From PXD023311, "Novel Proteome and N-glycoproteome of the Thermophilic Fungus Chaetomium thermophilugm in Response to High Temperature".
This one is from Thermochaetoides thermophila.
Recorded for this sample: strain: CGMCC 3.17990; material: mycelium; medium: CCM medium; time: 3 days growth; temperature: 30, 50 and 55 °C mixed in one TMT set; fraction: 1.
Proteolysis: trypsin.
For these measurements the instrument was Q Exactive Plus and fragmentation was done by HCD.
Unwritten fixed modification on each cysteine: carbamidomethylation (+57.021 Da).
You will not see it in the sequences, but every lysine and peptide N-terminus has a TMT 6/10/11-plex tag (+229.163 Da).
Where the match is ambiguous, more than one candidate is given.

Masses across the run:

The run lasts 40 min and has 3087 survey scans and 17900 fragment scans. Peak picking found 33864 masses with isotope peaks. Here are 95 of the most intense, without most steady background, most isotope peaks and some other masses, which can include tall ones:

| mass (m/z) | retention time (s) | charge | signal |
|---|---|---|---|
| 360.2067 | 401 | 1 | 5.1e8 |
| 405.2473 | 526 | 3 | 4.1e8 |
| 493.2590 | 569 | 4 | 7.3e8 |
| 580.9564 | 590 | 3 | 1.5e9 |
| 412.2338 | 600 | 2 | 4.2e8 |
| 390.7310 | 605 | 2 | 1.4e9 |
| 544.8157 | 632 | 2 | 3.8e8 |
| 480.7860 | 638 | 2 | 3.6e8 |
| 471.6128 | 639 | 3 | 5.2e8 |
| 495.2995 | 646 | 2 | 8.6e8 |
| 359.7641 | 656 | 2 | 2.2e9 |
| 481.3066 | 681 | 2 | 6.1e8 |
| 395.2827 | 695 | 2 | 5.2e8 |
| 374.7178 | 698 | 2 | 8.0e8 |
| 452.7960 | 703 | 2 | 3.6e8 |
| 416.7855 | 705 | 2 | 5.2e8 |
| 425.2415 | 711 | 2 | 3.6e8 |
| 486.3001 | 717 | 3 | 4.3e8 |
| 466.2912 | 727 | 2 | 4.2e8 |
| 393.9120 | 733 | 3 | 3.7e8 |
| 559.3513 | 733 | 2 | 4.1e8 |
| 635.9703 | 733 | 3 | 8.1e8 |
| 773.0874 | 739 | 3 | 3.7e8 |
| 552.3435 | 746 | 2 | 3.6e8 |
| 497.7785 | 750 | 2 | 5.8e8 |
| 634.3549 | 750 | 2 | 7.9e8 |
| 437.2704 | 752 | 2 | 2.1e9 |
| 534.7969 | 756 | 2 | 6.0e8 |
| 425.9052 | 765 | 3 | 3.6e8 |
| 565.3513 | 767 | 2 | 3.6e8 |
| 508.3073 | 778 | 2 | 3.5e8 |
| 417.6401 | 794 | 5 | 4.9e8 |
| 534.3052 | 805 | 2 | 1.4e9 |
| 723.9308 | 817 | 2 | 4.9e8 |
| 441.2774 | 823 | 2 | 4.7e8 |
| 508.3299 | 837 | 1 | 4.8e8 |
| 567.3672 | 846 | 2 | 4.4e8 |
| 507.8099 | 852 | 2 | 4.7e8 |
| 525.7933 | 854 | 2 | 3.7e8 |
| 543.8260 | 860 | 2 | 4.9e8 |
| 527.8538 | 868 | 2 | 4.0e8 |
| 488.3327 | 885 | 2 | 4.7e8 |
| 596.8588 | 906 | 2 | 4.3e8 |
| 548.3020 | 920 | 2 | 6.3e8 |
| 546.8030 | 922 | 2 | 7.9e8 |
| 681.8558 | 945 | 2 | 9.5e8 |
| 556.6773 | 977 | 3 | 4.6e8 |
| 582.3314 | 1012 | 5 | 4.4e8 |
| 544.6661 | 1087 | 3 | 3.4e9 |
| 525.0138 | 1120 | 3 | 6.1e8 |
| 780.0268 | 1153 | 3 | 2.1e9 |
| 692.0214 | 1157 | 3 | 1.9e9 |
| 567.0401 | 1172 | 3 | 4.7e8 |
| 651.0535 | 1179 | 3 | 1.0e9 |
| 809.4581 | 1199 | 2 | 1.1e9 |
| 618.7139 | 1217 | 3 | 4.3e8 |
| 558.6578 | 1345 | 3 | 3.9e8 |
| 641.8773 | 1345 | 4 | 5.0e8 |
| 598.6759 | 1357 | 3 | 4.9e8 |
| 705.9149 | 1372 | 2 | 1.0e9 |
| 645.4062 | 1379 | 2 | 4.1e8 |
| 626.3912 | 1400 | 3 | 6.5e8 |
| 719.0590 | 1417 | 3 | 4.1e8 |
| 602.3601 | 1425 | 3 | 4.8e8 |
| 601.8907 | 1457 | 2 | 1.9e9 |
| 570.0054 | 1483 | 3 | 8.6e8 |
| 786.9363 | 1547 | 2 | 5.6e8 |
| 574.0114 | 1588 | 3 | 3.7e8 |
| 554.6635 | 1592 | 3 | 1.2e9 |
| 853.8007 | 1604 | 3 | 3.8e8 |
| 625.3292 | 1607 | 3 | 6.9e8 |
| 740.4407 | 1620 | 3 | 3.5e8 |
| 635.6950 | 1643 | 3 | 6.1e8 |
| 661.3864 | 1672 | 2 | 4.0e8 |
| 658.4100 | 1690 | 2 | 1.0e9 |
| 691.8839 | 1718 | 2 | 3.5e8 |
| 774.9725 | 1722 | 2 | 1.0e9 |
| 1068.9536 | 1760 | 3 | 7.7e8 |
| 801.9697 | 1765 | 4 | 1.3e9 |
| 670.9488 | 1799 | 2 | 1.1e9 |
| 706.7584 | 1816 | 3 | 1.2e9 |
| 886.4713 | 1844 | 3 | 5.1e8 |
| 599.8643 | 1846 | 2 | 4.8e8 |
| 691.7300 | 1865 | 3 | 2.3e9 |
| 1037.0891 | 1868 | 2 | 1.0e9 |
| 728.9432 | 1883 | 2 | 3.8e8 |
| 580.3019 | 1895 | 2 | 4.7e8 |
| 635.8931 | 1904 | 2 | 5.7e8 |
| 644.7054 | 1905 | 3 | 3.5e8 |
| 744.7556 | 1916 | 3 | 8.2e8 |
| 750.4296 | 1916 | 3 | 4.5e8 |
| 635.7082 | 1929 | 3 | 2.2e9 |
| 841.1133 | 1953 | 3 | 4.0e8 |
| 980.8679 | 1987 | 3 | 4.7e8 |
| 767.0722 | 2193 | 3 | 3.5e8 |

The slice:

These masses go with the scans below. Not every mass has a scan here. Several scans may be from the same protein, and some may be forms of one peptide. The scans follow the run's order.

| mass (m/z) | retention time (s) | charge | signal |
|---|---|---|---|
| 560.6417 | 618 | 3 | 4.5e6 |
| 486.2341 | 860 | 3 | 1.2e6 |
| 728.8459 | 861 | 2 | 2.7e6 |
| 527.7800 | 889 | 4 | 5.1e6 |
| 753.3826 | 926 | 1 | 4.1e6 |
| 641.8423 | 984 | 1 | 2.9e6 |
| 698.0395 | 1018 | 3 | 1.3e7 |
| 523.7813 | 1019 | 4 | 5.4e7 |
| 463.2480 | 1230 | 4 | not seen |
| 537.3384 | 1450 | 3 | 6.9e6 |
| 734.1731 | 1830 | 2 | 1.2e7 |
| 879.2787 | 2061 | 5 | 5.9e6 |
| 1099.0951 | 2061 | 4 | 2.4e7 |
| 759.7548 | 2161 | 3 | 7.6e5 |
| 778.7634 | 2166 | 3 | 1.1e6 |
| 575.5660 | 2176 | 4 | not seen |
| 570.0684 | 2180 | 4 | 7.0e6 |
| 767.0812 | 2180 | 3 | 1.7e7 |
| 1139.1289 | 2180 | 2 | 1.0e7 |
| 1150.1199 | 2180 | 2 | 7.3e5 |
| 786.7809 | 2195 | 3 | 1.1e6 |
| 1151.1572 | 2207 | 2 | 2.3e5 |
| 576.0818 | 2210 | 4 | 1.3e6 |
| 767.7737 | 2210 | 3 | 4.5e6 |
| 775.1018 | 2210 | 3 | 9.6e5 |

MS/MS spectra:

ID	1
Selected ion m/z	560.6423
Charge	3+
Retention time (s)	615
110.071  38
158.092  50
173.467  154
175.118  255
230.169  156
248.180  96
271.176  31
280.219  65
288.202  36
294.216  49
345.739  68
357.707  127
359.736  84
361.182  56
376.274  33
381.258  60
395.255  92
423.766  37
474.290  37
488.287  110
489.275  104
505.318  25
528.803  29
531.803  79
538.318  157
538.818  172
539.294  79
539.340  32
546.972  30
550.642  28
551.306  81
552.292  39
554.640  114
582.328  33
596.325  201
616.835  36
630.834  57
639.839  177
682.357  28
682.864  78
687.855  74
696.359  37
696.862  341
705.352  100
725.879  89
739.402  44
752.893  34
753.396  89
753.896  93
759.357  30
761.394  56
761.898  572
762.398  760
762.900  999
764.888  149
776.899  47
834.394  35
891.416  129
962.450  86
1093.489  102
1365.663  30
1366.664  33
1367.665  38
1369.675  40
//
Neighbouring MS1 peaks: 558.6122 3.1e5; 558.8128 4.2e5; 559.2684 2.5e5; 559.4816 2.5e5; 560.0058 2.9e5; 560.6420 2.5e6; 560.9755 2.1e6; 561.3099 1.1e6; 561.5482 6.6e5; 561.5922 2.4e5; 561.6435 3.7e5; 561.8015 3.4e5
Proposed peptide: MAGESESNLRK (90%)
Matched peaks:
376.274  y1 +K
423.766  y5 2+
488.287  y6 2+ +E
531.803  y7 2+ +S
596.325  y8 2+ +E
489.275  b3 +MAG
705.352  b5 +ES
834.394  b6 +E
554.640  parent-H2O 3+
230.169  intact tag

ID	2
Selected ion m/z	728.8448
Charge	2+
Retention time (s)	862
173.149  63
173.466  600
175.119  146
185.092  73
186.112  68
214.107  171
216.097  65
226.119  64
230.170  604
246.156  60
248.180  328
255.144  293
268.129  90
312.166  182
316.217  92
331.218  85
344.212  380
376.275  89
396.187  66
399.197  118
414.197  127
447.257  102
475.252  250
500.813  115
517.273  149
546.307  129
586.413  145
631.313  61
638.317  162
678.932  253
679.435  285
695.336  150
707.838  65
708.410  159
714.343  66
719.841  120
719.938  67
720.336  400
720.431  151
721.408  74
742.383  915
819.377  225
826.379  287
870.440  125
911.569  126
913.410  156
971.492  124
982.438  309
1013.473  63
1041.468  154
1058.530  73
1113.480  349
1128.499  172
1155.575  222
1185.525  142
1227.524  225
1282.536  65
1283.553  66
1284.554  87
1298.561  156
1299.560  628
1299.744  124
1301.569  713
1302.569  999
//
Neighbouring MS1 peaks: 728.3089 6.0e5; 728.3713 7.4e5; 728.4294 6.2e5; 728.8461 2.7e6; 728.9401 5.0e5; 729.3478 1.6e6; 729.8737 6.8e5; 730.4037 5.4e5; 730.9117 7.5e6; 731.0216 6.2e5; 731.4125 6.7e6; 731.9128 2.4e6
Proposed peptide: NMYGMSQSGPR (99%)
Matched peaks:
175.119  y1 +R
631.313  y6
819.377  y8 +GM
982.438  y9 +Y
1113.480  y10 +M
344.212  b1 +N
475.252  b2 +M
638.317  b3 +Y
695.336  b4 +G
826.379  b5 +M
913.410  b6 +S
1041.468  b7 +Q
1128.499  b8 +S
1185.525  b9 +G
255.144  y2-NH3
312.166  y3-NH3
399.197  y4-NH3
316.217  a1
447.257  a2
1013.473  a7
719.841  parent-H2O 2+
720.336  parent-NH3 2+
230.170  intact tag

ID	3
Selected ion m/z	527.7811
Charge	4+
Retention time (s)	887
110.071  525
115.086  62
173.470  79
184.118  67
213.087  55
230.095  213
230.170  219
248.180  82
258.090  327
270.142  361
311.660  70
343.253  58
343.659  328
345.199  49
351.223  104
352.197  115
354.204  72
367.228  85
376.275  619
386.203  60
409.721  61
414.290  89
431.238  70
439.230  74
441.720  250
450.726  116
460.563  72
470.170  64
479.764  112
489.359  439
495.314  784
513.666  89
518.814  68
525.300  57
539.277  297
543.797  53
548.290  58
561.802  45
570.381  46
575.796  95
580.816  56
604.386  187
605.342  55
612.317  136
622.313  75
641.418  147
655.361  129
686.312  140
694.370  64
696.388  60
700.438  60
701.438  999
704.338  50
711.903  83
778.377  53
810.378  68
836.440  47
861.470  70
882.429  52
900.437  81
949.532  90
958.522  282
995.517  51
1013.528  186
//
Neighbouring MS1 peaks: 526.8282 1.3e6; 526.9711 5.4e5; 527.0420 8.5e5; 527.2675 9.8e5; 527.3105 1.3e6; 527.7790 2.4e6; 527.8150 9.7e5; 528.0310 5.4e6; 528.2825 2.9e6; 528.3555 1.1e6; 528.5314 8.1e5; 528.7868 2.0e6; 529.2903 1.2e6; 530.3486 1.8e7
Proposed peptide: HGDM[+15.9949]ITIHPCPDIK (99%)
Matched peaks:
376.275  y1 +K
489.359  y2 +I
604.386  y3 +D
701.438  y4 +P
351.223  y4 2+
861.470  y5 +C
431.238  y5 2+
958.522  y6 +P
479.764  y6 2+
548.290  y7 2+ +H
655.361  y9 2+ +TI
711.903  y10 2+ +I
367.228  b1 +H
184.118  b1 2+
539.277  b3 +GD
270.142  b3 2+
686.312  b4 +M[+15.9949]
343.659  b4 2+
900.437  b6 +IT
450.726  b6 2+
1013.528  b7 +I
575.796  b8 2+ +H
704.338  b10 2+ +PC
810.378  b12 2+ +PD
622.313  b4-CH4SO
836.440  b6-CH4SO
882.429  b6-H2O
441.720  b6-H2O 2+
949.532  b7-CH4SO
995.517  b7-H2O
213.087  int. PD
230.095  int. PC-CO
258.090  int. PC
352.197  int. TIH
470.170  int. PCPD
110.071  imm(H)
230.170  intact tag

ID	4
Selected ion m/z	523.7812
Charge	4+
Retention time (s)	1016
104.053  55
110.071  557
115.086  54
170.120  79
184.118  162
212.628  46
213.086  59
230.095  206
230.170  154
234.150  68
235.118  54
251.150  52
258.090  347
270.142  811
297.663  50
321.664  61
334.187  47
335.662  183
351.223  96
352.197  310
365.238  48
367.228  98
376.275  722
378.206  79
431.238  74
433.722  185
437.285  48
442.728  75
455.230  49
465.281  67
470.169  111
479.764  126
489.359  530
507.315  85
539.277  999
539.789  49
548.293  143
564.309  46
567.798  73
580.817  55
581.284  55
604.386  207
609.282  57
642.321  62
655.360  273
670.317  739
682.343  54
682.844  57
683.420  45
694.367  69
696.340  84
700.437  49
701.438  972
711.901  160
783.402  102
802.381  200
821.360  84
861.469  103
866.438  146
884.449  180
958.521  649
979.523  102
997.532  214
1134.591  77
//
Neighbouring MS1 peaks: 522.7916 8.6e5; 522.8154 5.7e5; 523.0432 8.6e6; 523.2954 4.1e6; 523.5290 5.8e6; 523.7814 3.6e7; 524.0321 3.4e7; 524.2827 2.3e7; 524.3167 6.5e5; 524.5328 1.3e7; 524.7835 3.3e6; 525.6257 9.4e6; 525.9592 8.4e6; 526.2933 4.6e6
Compared with scan 3, the neutral mass is about 16.00 Da lighter. Recurring here: that scan's y4 2+, y5, y5 2+, y6, y6 2+, y7 2+, y9 2+ and y10 2+. Moved by the same mass, divided by the ion's charge: scan 3's b4 to 670.317, b4 2+ to 335.662, b6 to 884.449, b6 2+ to 442.728, b7 to 997.532.
Proposed peptide: HGDMITIHPCPDIK (99%)
Matched peaks:
376.275  y1 +K
489.359  y2 +I
604.386  y3 +D
701.438  y4 +P
351.223  y4 2+
861.469  y5 +C
431.238  y5 2+
958.521  y6 +P
479.764  y6 2+
548.293  y7 2+ +H
655.360  y9 2+ +TI
711.901  y10 2+ +I
367.228  b1 +H
184.118  b1 2+
212.628  b2 2+ +G
539.277  b3 +D
270.142  b3 2+
670.317  b4 +M
335.662  b4 2+
783.402  b5 +I
884.449  b6 +T
442.728  b6 2+
997.532  b7 +I
1134.591  b8 +H
567.798  b8 2+
696.340  b10 2+ +PC
802.381  b12 2+ +PD
866.438  b6-H2O
433.722  b6-H2O 2+
979.523  b7-H2O
642.321  a4
213.086  int. PD
230.095  int. PC-CO
235.118  int. HP
251.150  int. IH
258.090  int. PC
334.187  int. TIH-H2O
352.197  int. TIH
465.281  int. ITIH
470.169  int. PCPD
104.053  imm(M)
110.071  imm(H)
230.170  intact tag

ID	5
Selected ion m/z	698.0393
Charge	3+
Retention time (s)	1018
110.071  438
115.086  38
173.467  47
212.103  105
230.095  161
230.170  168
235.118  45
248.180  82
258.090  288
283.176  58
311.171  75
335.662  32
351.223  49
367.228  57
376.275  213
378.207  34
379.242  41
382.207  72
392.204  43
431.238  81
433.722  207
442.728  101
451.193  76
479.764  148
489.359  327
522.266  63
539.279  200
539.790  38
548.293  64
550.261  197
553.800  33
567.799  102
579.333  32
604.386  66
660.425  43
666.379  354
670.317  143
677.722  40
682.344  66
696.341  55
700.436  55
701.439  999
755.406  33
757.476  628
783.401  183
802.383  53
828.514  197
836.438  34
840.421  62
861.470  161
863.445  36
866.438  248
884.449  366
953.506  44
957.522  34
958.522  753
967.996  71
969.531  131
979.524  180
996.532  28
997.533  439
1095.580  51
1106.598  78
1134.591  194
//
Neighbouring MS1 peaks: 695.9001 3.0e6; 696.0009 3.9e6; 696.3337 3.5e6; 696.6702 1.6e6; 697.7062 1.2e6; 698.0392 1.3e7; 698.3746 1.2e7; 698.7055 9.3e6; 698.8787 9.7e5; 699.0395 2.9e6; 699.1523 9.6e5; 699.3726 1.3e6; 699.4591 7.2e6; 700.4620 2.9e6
The same neutral mass as scan 4, at another charge and at about the same time. The peaks in common include scan 4's y3, y4, y4 2+, y5, y5 2+, y6, y6 2+ and y7 2+.
Proposed peptide: HGDMITIHPCPDIK (99%)
Matched peaks:
376.275  y1 +K
489.359  y2 +I
604.386  y3 +D
701.439  y4 +P
351.223  y4 2+
861.470  y5 +C
431.238  y5 2+
958.522  y6 +P
479.764  y6 2+
1095.580  y7 +H
548.293  y7 2+
863.445  y13 2+
367.228  b1 +H
539.279  b3 +GD
670.317  b4 +M
335.662  b4 2+
783.401  b5 +I
392.204  b5 2+
884.449  b6 +T
442.728  b6 2+
997.533  b7 +I
1134.591  b8 +H
567.799  b8 2+
696.341  b10 2+ +PC
802.383  b12 2+ +PD
866.438  b6-H2O
433.722  b6-H2O 2+
979.524  b7-H2O
755.406  a5
969.531  a7
1106.598  a8
230.095  int. PC-CO
235.118  int. HP
258.090  int. PC
110.071  imm(H)
230.170  intact tag

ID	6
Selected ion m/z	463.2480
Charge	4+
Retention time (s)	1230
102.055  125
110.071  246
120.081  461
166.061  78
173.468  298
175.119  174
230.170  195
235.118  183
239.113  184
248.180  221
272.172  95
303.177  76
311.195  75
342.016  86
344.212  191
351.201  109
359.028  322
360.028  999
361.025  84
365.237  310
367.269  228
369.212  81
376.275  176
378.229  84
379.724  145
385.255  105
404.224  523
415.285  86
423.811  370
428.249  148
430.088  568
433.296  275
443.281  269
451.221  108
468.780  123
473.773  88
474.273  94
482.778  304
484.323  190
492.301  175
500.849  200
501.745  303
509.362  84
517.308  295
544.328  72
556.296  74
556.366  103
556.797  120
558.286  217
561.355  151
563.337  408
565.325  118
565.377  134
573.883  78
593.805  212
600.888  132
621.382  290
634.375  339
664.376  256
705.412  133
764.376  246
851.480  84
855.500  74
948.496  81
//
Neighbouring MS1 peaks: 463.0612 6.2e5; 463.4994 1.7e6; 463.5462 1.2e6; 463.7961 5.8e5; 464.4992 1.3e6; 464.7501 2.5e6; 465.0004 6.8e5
Proposed peptide: THGFSGADLAFITQR (99%)
Matched peaks:
175.119  y1 +R
303.177  y2 +Q
404.224  y3 +T
517.308  y4 +I
664.376  y5 +F
501.745  b8 2+
558.286  b9 2+ +L
593.805  b10 2+ +A
110.071  imm(H)
120.081  imm(F)
230.170  intact tag

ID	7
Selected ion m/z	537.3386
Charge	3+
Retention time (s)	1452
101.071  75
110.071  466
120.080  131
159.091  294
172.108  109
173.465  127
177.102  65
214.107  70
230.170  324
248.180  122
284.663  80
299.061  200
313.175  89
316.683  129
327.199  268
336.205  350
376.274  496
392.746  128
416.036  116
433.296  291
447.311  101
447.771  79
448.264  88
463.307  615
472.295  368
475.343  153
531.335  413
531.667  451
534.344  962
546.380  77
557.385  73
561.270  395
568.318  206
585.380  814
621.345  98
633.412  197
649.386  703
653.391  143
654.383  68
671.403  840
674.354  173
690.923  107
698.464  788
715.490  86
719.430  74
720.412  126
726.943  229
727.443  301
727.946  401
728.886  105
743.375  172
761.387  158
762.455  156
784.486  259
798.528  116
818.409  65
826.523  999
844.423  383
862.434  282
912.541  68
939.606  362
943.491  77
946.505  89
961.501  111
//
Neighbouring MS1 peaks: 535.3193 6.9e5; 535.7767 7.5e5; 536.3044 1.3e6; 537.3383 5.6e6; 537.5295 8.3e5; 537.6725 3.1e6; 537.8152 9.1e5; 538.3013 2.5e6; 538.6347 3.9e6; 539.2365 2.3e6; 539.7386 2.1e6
Proposed peptide: unknown

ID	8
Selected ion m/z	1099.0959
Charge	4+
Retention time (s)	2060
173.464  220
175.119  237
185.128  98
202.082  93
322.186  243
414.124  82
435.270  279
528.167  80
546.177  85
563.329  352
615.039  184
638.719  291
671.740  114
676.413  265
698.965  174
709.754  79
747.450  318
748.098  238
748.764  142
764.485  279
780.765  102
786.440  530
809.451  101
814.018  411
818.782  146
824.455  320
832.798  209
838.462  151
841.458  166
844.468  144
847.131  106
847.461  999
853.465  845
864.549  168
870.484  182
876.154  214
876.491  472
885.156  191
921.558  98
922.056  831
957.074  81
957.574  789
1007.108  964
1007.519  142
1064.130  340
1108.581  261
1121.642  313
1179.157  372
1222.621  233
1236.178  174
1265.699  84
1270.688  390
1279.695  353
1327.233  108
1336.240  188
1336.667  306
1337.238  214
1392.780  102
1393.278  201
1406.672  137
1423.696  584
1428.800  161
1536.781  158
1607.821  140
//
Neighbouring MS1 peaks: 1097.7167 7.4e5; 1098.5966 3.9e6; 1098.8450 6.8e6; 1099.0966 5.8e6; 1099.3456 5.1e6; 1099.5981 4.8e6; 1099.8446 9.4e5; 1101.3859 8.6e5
Proposed peptide: KKPNQLMVTDAVNDDNSIIALSNNTMEALQLFR isolated at M+2 (99%)
Matched peaks:
175.119  y1 +R
322.186  y2 +F
435.270  y3 +L
563.329  y4 +Q
676.413  y5 +L
747.450  y6 +A
876.491  y7 +E
1108.581  y9 +TM
1222.621  y10 +N
1336.667  y11 +N
1423.696  y12 +S
1536.781  y13 +L
1607.821  y14 +A
698.965  b6 2+
764.485  b7 2+ +M
814.018  b8 2+ +V
864.549  b9 2+ +T
922.056  b10 2+ +D
615.039  b10 3+
957.574  b11 2+ +A
638.719  b11 3+
1007.108  b12 2+ +V
671.740  b12 3+
1064.130  b13 2+ +N
709.754  b13 3+
1121.642  b14 2+ +D
748.098  b14 3+
1179.157  b15 2+ +D
786.440  b15 3+
1236.178  b16 2+ +N
824.455  b16 3+
1279.695  b17 2+ +S
853.465  b17 3+
1336.240  b18 2+ +I
1392.780  b19 2+ +I
1406.672  y12-NH3
1270.688  b17-H2O 2+
1327.233  b18-H2O 2+
185.128  int. IA
202.082  int. NS
1393.278  b19 2+ isotope

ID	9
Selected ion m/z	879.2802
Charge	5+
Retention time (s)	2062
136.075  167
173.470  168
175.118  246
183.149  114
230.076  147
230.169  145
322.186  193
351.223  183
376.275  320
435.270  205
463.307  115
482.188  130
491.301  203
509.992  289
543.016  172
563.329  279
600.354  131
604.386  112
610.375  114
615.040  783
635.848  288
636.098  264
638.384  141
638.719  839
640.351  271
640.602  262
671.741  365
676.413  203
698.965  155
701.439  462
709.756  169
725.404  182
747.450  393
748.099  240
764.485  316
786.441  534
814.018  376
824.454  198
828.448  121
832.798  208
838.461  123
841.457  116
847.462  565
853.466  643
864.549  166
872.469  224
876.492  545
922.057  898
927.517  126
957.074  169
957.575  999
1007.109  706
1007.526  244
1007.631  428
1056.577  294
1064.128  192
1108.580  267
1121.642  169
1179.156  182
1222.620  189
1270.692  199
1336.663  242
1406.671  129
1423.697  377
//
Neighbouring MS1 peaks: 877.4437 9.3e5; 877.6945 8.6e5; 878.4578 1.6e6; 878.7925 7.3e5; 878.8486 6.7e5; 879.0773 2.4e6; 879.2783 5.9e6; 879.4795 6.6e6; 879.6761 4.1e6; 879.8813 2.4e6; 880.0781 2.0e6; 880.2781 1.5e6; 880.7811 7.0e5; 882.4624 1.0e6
Proposed peptide: KKPNQLMVTDAVNDDNSIIALSNNTMEALQLFR isolated at M+1 (95%)
Matched peaks:
175.118  y1 +R
322.186  y2 +F
435.270  y3 +L
563.329  y4 +Q
676.413  y5 +L
747.450  y6 +A
876.492  y7 +E
1007.526  y8 +M
1108.580  y9 +T
1222.620  y10 +N
1336.663  y11 +N
1423.697  y12 +S
698.965  b6 2+
764.485  b7 2+ +M
509.992  b7 3+
814.018  b8 2+ +V
543.016  b8 3+
864.549  b9 2+ +T
922.057  b10 2+ +D
615.040  b10 3+
957.575  b11 2+ +A
638.719  b11 3+
1007.109  b12 2+ +V
671.741  b12 3+
1064.128  b13 2+ +N
709.756  b13 3+
1121.642  b14 2+ +D
748.099  b14 3+
1179.156  b15 2+ +D
786.441  b15 3+
824.454  b16 3+ +N
853.466  b17 3+ +S
1406.671  y12-NH3
1270.692  b17-H2O 2+
230.076  int. ND
230.169  intact tag

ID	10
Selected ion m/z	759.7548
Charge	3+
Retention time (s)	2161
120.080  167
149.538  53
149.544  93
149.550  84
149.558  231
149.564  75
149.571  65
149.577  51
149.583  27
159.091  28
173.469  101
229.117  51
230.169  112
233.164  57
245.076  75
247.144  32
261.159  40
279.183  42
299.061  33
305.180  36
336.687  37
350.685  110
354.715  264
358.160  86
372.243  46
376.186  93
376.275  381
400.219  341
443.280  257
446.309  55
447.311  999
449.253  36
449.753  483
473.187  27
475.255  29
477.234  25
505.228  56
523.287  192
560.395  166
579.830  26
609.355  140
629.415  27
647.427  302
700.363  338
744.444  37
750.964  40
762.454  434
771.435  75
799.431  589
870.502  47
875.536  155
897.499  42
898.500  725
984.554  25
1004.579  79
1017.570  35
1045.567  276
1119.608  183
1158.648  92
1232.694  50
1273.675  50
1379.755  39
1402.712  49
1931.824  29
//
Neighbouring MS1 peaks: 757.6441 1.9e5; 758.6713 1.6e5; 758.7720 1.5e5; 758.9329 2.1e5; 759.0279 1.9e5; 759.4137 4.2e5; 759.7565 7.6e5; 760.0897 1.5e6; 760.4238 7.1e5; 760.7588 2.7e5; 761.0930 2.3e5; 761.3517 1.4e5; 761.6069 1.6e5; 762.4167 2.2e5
Proposed peptide: AAAPCVVFLDELDSIAK (99%)
Matched peaks:
376.275  y1 +K
447.311  y2 +A
560.395  y3 +I
647.427  y4 +S
762.454  y5 +D
875.536  y6 +L
1004.579  y7 +E
1119.608  y8 +D
1232.694  y9 +L
1379.755  y10 +F
372.243  b2 +AA
443.280  b3 +A
700.363  b5 +PC
799.431  b6 +V
898.500  b7 +V
1045.567  b8 +F
1158.648  b9 +L
1273.675  b10 +D
1402.712  b11 +E
629.415  y4-H2O
744.444  y5-H2O
771.435  a6
870.502  a7
1017.570  a8
229.117  int. LD
233.164  int. FL-CO
245.076  int. DE
247.144  int. VF
261.159  int. FL
358.160  int. LDE
376.186  int. FLD
473.187  int. DELD
475.255  int. VFLD
505.228  int. FLDE
120.080  imm(F)
230.169  intact tag

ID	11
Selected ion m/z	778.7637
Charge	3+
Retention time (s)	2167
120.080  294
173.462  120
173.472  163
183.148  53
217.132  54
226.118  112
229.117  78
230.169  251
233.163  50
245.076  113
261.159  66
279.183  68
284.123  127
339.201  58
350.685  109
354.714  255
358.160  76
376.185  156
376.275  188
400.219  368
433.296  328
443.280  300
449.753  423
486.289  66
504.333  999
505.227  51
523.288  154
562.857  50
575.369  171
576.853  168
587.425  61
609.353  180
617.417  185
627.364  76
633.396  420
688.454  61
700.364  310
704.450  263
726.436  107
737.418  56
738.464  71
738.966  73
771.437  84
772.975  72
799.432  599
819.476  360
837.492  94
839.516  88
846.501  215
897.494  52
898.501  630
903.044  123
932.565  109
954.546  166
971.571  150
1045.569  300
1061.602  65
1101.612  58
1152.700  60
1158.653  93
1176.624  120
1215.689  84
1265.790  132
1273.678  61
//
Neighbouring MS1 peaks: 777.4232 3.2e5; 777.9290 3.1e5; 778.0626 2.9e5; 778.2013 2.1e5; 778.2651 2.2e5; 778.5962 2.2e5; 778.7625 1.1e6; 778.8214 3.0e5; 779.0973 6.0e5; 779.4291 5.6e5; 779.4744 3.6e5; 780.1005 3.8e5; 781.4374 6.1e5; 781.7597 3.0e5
Proposed peptide: unknown

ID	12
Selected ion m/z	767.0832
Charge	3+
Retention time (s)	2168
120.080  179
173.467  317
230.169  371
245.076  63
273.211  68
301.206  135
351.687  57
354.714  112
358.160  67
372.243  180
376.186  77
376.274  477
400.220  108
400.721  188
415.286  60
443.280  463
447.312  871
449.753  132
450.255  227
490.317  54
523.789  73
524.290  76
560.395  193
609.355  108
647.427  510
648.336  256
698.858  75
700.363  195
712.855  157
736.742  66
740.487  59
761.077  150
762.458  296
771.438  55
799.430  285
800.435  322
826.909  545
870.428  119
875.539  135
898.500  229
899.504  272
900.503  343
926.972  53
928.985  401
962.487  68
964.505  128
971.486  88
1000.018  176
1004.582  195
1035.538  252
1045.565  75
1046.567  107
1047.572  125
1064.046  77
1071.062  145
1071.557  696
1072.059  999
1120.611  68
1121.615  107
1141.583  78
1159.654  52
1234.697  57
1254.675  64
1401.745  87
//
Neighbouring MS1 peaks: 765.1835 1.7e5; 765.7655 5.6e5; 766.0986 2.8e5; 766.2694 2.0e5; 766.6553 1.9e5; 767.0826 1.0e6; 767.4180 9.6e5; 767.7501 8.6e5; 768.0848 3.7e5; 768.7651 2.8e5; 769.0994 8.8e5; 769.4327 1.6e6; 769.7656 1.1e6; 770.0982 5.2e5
Relative to scan 10, the neutral mass is about 21.99 Da heavier. Recurring here: that scan's b8, y1, y2, y3, y4, y5, y6 and y7. Shifted by that mass: that scan's y8 to 1141.583, y9 to 1254.675, y10 to 1401.745.
Proposed peptide: AAAPCVVFLDELDSIAK with a sodium ion in place of a proton (+21.982 Da) (unlocalised) (90%)
Matched peaks:
376.274  y1 +K
447.312  y2 +A
560.395  y3 +I
647.427  y4 +S
762.458  y5 +D
875.539  y6 +L
1004.582  y7 +E
1141.583  y8 +D[+21.9819]
1254.675  y9 +L
1401.745  y10 +F
800.435  y12 2+ +VV
928.985  y14 2+ +PC
964.505  y15 2+ +A
1000.018  y16 2+ +A
301.206  b1 +A
372.243  b2 +A
443.280  b3 +A
700.363  b5 +PC
799.430  b6 +V
898.500  b7 +V
1045.565  b8 +F
273.211  a1
415.286  a3
771.438  a6
761.077  parent-H2O 3+
358.160  int. ELD
120.080  imm(F)
230.169  intact tag

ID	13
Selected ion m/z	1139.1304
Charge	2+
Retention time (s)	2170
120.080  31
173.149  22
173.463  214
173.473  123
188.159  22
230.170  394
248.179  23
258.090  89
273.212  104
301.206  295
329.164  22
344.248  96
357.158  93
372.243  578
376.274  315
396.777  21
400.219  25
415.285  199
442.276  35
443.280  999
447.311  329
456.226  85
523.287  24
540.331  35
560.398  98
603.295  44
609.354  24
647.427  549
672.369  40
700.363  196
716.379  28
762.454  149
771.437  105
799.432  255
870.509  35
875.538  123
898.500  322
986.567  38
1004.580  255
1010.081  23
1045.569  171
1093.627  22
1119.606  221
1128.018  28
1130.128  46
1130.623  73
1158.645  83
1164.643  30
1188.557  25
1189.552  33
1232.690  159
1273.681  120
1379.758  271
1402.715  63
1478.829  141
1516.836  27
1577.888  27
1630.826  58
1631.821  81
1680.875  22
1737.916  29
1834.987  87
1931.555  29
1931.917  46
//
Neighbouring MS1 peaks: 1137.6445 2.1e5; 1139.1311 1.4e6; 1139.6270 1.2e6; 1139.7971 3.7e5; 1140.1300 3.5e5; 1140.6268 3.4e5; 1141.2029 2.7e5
Same neutral mass as scan 10, in a different charge state and at about the same time. Recurring here: that scan's y3, y4, y5, y6, y7, y8, y9 and y10.
Proposed peptide: AAAPCVVFLDELDSIAK (99%)
Matched peaks:
376.274  y1 +K
447.311  y2 +A
560.398  y3 +I
647.427  y4 +S
762.454  y5 +D
875.538  y6 +L
1004.580  y7 +E
1119.606  y8 +D
1232.690  y9 +L
1379.758  y10 +F
1478.829  y11 +V
1577.888  y12 +V
1737.916  y13 +C
1834.987  y14 +P
301.206  b1 +A
372.243  b2 +A
443.280  b3 +A
540.331  b4 +P
700.363  b5 +C
799.432  b6 +V
898.500  b7 +V
1045.569  b8 +F
1158.645  b9 +L
1273.681  b10 +D
1402.715  b11 +E
1630.826  b13 +LD
986.567  y7-H2O
273.212  a1
344.248  a2
415.285  a3
672.369  a5
771.437  a6
870.509  a7
1130.128  parent-H2O 2+
1130.623  parent-NH3 2+
258.090  int. PC
357.158  int. PCV
456.226  int. PCVV
603.295  int. PCVVF
716.379  int. PCVVFL
120.080  imm(F)
230.170  intact tag
1631.821  b13 isotope

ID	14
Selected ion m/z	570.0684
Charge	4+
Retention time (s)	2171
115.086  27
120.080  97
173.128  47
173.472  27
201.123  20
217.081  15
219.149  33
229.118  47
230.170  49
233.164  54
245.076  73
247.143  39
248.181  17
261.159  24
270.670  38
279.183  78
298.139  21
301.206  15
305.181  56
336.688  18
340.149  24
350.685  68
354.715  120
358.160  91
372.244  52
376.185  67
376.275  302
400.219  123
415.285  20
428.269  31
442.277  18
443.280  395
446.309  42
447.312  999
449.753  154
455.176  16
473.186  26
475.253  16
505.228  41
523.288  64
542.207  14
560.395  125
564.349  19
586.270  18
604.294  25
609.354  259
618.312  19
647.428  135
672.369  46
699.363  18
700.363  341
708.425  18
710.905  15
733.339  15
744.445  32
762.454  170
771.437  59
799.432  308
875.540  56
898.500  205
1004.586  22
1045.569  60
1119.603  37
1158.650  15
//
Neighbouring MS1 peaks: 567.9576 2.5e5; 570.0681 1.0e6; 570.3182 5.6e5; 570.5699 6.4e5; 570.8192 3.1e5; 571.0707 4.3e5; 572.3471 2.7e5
The same neutral mass as scan 13, in a different charge state and at about the same time. Recurring here: that scan's y1, y2, y3, y4, y5, y6, y7 and y8.
Proposed peptide: AAAPCVVFLDELDSIAK (99%)
Matched peaks:
376.275  y1 +K
447.312  y2 +A
560.395  y3 +I
647.428  y4 +S
762.454  y5 +D
875.540  y6 +L
1004.586  y7 +E
1119.603  y8 +D
301.206  b1 +A
372.244  b2 +A
443.280  b3 +A
700.363  b5 +PC
799.432  b6 +V
898.500  b7 +V
1045.569  b8 +F
1158.650  b9 +L
744.445  y5-H2O
415.285  a3
672.369  a5
771.437  a6
173.128  int. SI-CO
201.123  int. SI
217.081  int. DE-CO
219.149  int. VF-CO
229.118  int. LD
233.164  int. FL-CO
245.076  int. DE
247.143  int. VF
261.159  int. FL
340.149  int. LDE-H2O
358.160  int. LDE
376.185  int. FLD
473.186  int. DELD
475.253  int. VFLD
505.228  int. FLDE
120.080  imm(F)
230.170  intact tag

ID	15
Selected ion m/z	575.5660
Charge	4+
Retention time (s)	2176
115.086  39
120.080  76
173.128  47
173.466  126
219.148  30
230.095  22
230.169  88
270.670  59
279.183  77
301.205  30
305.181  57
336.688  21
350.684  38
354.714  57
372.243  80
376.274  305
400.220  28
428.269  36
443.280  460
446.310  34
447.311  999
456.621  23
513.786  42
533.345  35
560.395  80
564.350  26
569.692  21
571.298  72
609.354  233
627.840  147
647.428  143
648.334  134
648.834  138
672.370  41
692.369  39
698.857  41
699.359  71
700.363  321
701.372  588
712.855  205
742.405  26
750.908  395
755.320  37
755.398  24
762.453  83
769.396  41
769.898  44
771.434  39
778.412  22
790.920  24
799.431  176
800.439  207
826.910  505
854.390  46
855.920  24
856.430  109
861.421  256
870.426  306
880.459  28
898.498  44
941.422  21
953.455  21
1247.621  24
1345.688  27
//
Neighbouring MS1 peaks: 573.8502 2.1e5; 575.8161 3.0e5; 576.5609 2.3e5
Same neutral mass as scan 12, at another charge and at about the same time. Recurring here: that scan's b6, b7, y1, y2, y3, y4, y5 and y12 2+.
Proposed peptide: AAAPCVVFLDELDSIAK, carrying a sodium ion in place of a proton (+21.982 Da) at an undetermined site (90%)
Matched peaks:
376.274  y1 +K
447.311  y2 +A
560.395  y3 +I
647.428  y4 +S
762.453  y5 +D
571.298  y8 2+ +D[+21.9819]EL
627.840  y9 2+ +L
701.372  y10 2+ +F
750.908  y11 2+ +V
800.439  y12 2+ +V
880.459  y13 2+ +C
301.205  b1 +A
372.243  b2 +A
443.280  b3 +A
700.363  b5 +PC
799.431  b6 +V
898.498  b7 +V
692.369  y10-H2O 2+
672.370  a5
771.434  a6
120.080  imm(F)
230.169  intact tag

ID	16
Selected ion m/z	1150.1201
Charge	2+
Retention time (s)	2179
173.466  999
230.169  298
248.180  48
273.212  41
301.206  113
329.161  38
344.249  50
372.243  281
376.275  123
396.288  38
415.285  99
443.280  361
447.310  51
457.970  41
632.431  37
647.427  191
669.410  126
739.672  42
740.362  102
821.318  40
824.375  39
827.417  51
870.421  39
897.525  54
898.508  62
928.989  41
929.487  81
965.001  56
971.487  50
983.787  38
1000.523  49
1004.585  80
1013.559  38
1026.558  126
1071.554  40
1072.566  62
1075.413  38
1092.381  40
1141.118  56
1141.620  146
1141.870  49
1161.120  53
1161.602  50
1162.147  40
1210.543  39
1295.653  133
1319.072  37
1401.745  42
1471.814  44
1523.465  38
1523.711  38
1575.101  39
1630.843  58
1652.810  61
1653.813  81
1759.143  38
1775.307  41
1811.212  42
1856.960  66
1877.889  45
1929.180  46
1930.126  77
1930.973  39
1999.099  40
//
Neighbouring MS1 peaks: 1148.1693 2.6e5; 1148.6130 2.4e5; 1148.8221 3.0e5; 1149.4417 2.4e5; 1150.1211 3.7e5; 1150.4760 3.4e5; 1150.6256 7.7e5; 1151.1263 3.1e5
The same neutral mass as scan 12, in a different charge state and at about the same time. A modification may sit on another residue here, which would move the fragments between the two sites. Shared peaks include that scan's b2, b3, b7, y1, y2, y4, y10 and y14 2+.
Proposed peptide: AAAPCVVFLDELDSIAK with a sodium ion in place of a proton (+21.982 Da); the site is not settled (90%)
Matched peaks:
376.275  y1 +K
447.310  y2 +A
647.427  y4 +SI
897.525  y6 +LD[+21.9819]
1026.558  y7 +E
1401.745  y10 +FLD
1856.960  y14
928.989  y14 2+
301.206  b1 +A
372.243  b2 +A
443.280  b3 +A
898.508  b7
1652.810  b13
273.212  a1
344.249  a2
415.285  a3
1141.118  parent-H2O 2+
230.169  intact tag
929.487  y14 2+ isotope
1141.620  parent-H2O 2+ isotope
1653.813  b13 isotope

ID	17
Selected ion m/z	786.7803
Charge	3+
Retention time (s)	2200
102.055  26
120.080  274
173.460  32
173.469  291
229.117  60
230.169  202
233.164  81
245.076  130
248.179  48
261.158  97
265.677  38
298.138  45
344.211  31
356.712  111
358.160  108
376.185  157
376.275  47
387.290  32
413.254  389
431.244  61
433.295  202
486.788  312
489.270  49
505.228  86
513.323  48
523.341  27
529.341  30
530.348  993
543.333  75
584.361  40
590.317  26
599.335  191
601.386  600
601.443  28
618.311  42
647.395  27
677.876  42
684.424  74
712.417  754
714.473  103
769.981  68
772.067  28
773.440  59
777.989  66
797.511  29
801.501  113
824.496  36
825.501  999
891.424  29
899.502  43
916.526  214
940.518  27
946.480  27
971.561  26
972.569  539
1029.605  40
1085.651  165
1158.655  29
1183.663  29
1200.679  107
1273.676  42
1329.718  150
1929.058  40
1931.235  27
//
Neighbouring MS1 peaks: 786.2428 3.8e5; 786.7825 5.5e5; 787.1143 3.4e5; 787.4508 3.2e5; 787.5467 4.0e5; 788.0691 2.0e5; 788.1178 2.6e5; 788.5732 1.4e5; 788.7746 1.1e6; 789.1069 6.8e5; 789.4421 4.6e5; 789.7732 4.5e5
Proposed peptide: none found

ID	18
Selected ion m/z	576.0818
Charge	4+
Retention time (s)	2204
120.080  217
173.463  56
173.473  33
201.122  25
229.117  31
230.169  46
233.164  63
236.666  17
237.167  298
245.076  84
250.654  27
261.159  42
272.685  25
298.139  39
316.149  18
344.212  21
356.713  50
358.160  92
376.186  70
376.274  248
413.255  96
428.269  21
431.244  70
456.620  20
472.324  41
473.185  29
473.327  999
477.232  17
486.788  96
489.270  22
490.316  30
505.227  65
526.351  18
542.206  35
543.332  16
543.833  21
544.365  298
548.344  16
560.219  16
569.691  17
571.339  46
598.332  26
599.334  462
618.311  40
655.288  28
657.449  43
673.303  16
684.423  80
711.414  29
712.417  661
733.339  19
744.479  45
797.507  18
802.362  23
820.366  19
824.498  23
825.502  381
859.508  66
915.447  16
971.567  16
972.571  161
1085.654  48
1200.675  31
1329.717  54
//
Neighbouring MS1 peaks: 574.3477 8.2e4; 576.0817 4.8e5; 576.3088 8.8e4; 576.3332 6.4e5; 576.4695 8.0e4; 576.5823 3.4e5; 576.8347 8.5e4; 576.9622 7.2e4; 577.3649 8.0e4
Proposed peptide: NSPAIIFIDEIDSIAPK (99%)
Matched peaks:
376.274  y1 +K
473.327  y2 +P
237.167  y2 2+
544.365  y3 +A
272.685  y3 2+
657.449  y4 +I
744.479  y5 +S
859.508  y6 +D
344.212  b1 +N
431.244  b2 +S
599.334  b4 +PA
712.417  b5 +I
825.502  b6 +I
972.571  b7 +F
1085.654  b8 +I
1200.675  b9 +D
1329.717  b10 +E
526.351  y3-H2O
571.339  a4
684.423  a5
797.507  a6
201.122  int. SI
229.117  int. ID
233.164  int. IF-CO
245.076  int. DE
261.159  int. IF
298.139  int. IDS-H2O
316.149  int. IDS
358.160  int. IDE
376.186  int. FID
473.185  int. DEID
489.270  int. IFID
505.227  int. FIDE
120.080  imm(F)
230.169  intact tag

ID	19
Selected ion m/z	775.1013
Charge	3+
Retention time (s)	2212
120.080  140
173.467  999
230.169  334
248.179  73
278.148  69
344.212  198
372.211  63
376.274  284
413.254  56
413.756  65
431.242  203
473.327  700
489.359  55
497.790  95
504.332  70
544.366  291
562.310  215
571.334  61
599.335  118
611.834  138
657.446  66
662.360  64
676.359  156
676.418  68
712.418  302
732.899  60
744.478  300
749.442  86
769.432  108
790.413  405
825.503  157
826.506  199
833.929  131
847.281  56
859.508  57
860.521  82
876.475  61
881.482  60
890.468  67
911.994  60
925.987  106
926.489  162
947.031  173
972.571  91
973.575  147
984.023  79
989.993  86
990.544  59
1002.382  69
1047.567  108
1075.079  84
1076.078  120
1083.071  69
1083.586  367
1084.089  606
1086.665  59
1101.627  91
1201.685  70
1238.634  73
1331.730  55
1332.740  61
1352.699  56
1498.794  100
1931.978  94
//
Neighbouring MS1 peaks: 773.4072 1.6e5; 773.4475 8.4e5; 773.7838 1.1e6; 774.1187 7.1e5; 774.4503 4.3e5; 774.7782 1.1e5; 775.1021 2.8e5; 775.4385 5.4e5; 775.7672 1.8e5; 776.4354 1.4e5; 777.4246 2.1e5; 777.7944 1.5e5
Compared with scan 18, the neutral mass is about 21.98 Da heavier. Shared peaks include scan 18's b6, b7, y1, y2, y3, y4, y5 and y6.
Proposed peptide: NSPAIIFIDEIDSIAPK and a sodium ion in place of a proton (+21.982 Da), position not fixed by the fragments (90%)
Matched peaks:
376.274  y1 +K
473.327  y2 +P
544.366  y3 +A
657.446  y4 +I
744.478  y5 +S
859.508  y6 +D
562.310  y8 2+ +E[+21.9819]I
1238.634  y9 +D
676.359  y10 2+ +I
1498.794  y11 +F
947.031  y15 2+
990.544  y16 2+ +S
344.212  b1 +N
431.242  b2 +S
599.335  b4 +PA
712.418  b5 +I
825.503  b6 +I
972.571  b7 +F
571.334  a4
769.432  parent-NH3 3+
120.080  imm(F)
230.169  intact tag

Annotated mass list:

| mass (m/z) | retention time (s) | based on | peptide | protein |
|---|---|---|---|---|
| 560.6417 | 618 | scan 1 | MAGESESNLRK | Putative cell division control protein (G0S6Y2) |
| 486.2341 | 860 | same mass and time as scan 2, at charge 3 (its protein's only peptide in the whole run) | NMYGMSQSGPR | PSP1 C-terminal domain-containing protein (G0RZ95) (rests on one peptide) |
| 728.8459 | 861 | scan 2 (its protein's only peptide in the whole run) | NMYGMSQSGPR | PSP1 C-terminal domain-containing protein (G0RZ95) (rests on one peptide) |
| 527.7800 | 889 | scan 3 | HGDM[+15.9949]ITIHPCPDIK | Putative cell division control protein (G0S6Y2) |
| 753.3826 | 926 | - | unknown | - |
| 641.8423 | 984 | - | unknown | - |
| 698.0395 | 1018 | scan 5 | HGDMITIHPCPDIK | Putative cell division control protein (G0S6Y2) |
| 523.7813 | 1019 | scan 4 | HGDMITIHPCPDIK | Putative cell division control protein (G0S6Y2) |
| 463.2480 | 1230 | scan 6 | THGFSGADLAFITQR | Putative cell division control protein (G0S6Y2) |
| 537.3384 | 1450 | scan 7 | unknown | - |
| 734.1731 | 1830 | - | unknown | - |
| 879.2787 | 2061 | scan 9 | KKPNQLMVTDAVNDDNSIIALSNNTMEALQLFR isolated at M+1 | Putative cell division control protein (G0S6Y2) |
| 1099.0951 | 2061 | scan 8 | KKPNQLMVTDAVNDDNSIIALSNNTMEALQLFR isolated at M+2 | Putative cell division control protein (G0S6Y2) |
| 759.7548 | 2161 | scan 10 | AAAPCVVFLDELDSIAK | Putative cell division control protein (G0S6Y2) |
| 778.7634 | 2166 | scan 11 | unknown | - |
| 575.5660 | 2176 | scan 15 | AAAPCVVFLDELDSIAK with a sodium ion in place of a proton (+21.982 Da) (unlocalised) | Putative cell division control protein (G0S6Y2) |
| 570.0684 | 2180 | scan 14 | AAAPCVVFLDELDSIAK | Putative cell division control protein (G0S6Y2) |
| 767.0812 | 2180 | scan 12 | AAAPCVVFLDELDSIAK plus a sodium ion in place of a proton (+21.982 Da), site not determined | Putative cell division control protein (G0S6Y2) |
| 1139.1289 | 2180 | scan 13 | AAAPCVVFLDELDSIAK | Putative cell division control protein (G0S6Y2) |
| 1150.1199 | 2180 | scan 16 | AAAPCVVFLDELDSIAK + a sodium ion in place of a proton (+21.982 Da) (site open) | Putative cell division control protein (G0S6Y2) |
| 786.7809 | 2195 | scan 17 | unknown | - |
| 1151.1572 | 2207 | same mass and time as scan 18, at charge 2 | NSPAIIFIDEIDSIAPK | Putative cell division control protein (G0S6Y2) |
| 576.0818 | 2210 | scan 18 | NSPAIIFIDEIDSIAPK | Putative cell division control protein (G0S6Y2) |
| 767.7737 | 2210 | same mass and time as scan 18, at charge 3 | NSPAIIFIDEIDSIAPK | Putative cell division control protein (G0S6Y2) |
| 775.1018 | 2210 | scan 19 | NSPAIIFIDEIDSIAPK with a sodium ion in place of a proton (+21.982 Da); the site is not settled | Putative cell division control protein (G0S6Y2) |

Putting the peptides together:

- Scans 1, 3, 4, 5, 6, 8, 9, 10, 12, 13, 14, 15, 16, 18 and 19: 6 peptides of Putative cell division control protein (CTHT_0027280, G0S6Y2, Chaetomium thermophilum). These scans cover residues 37-69, 112-125, 294-304, 312-328, 585-601 and 696-710 of its 819 residues.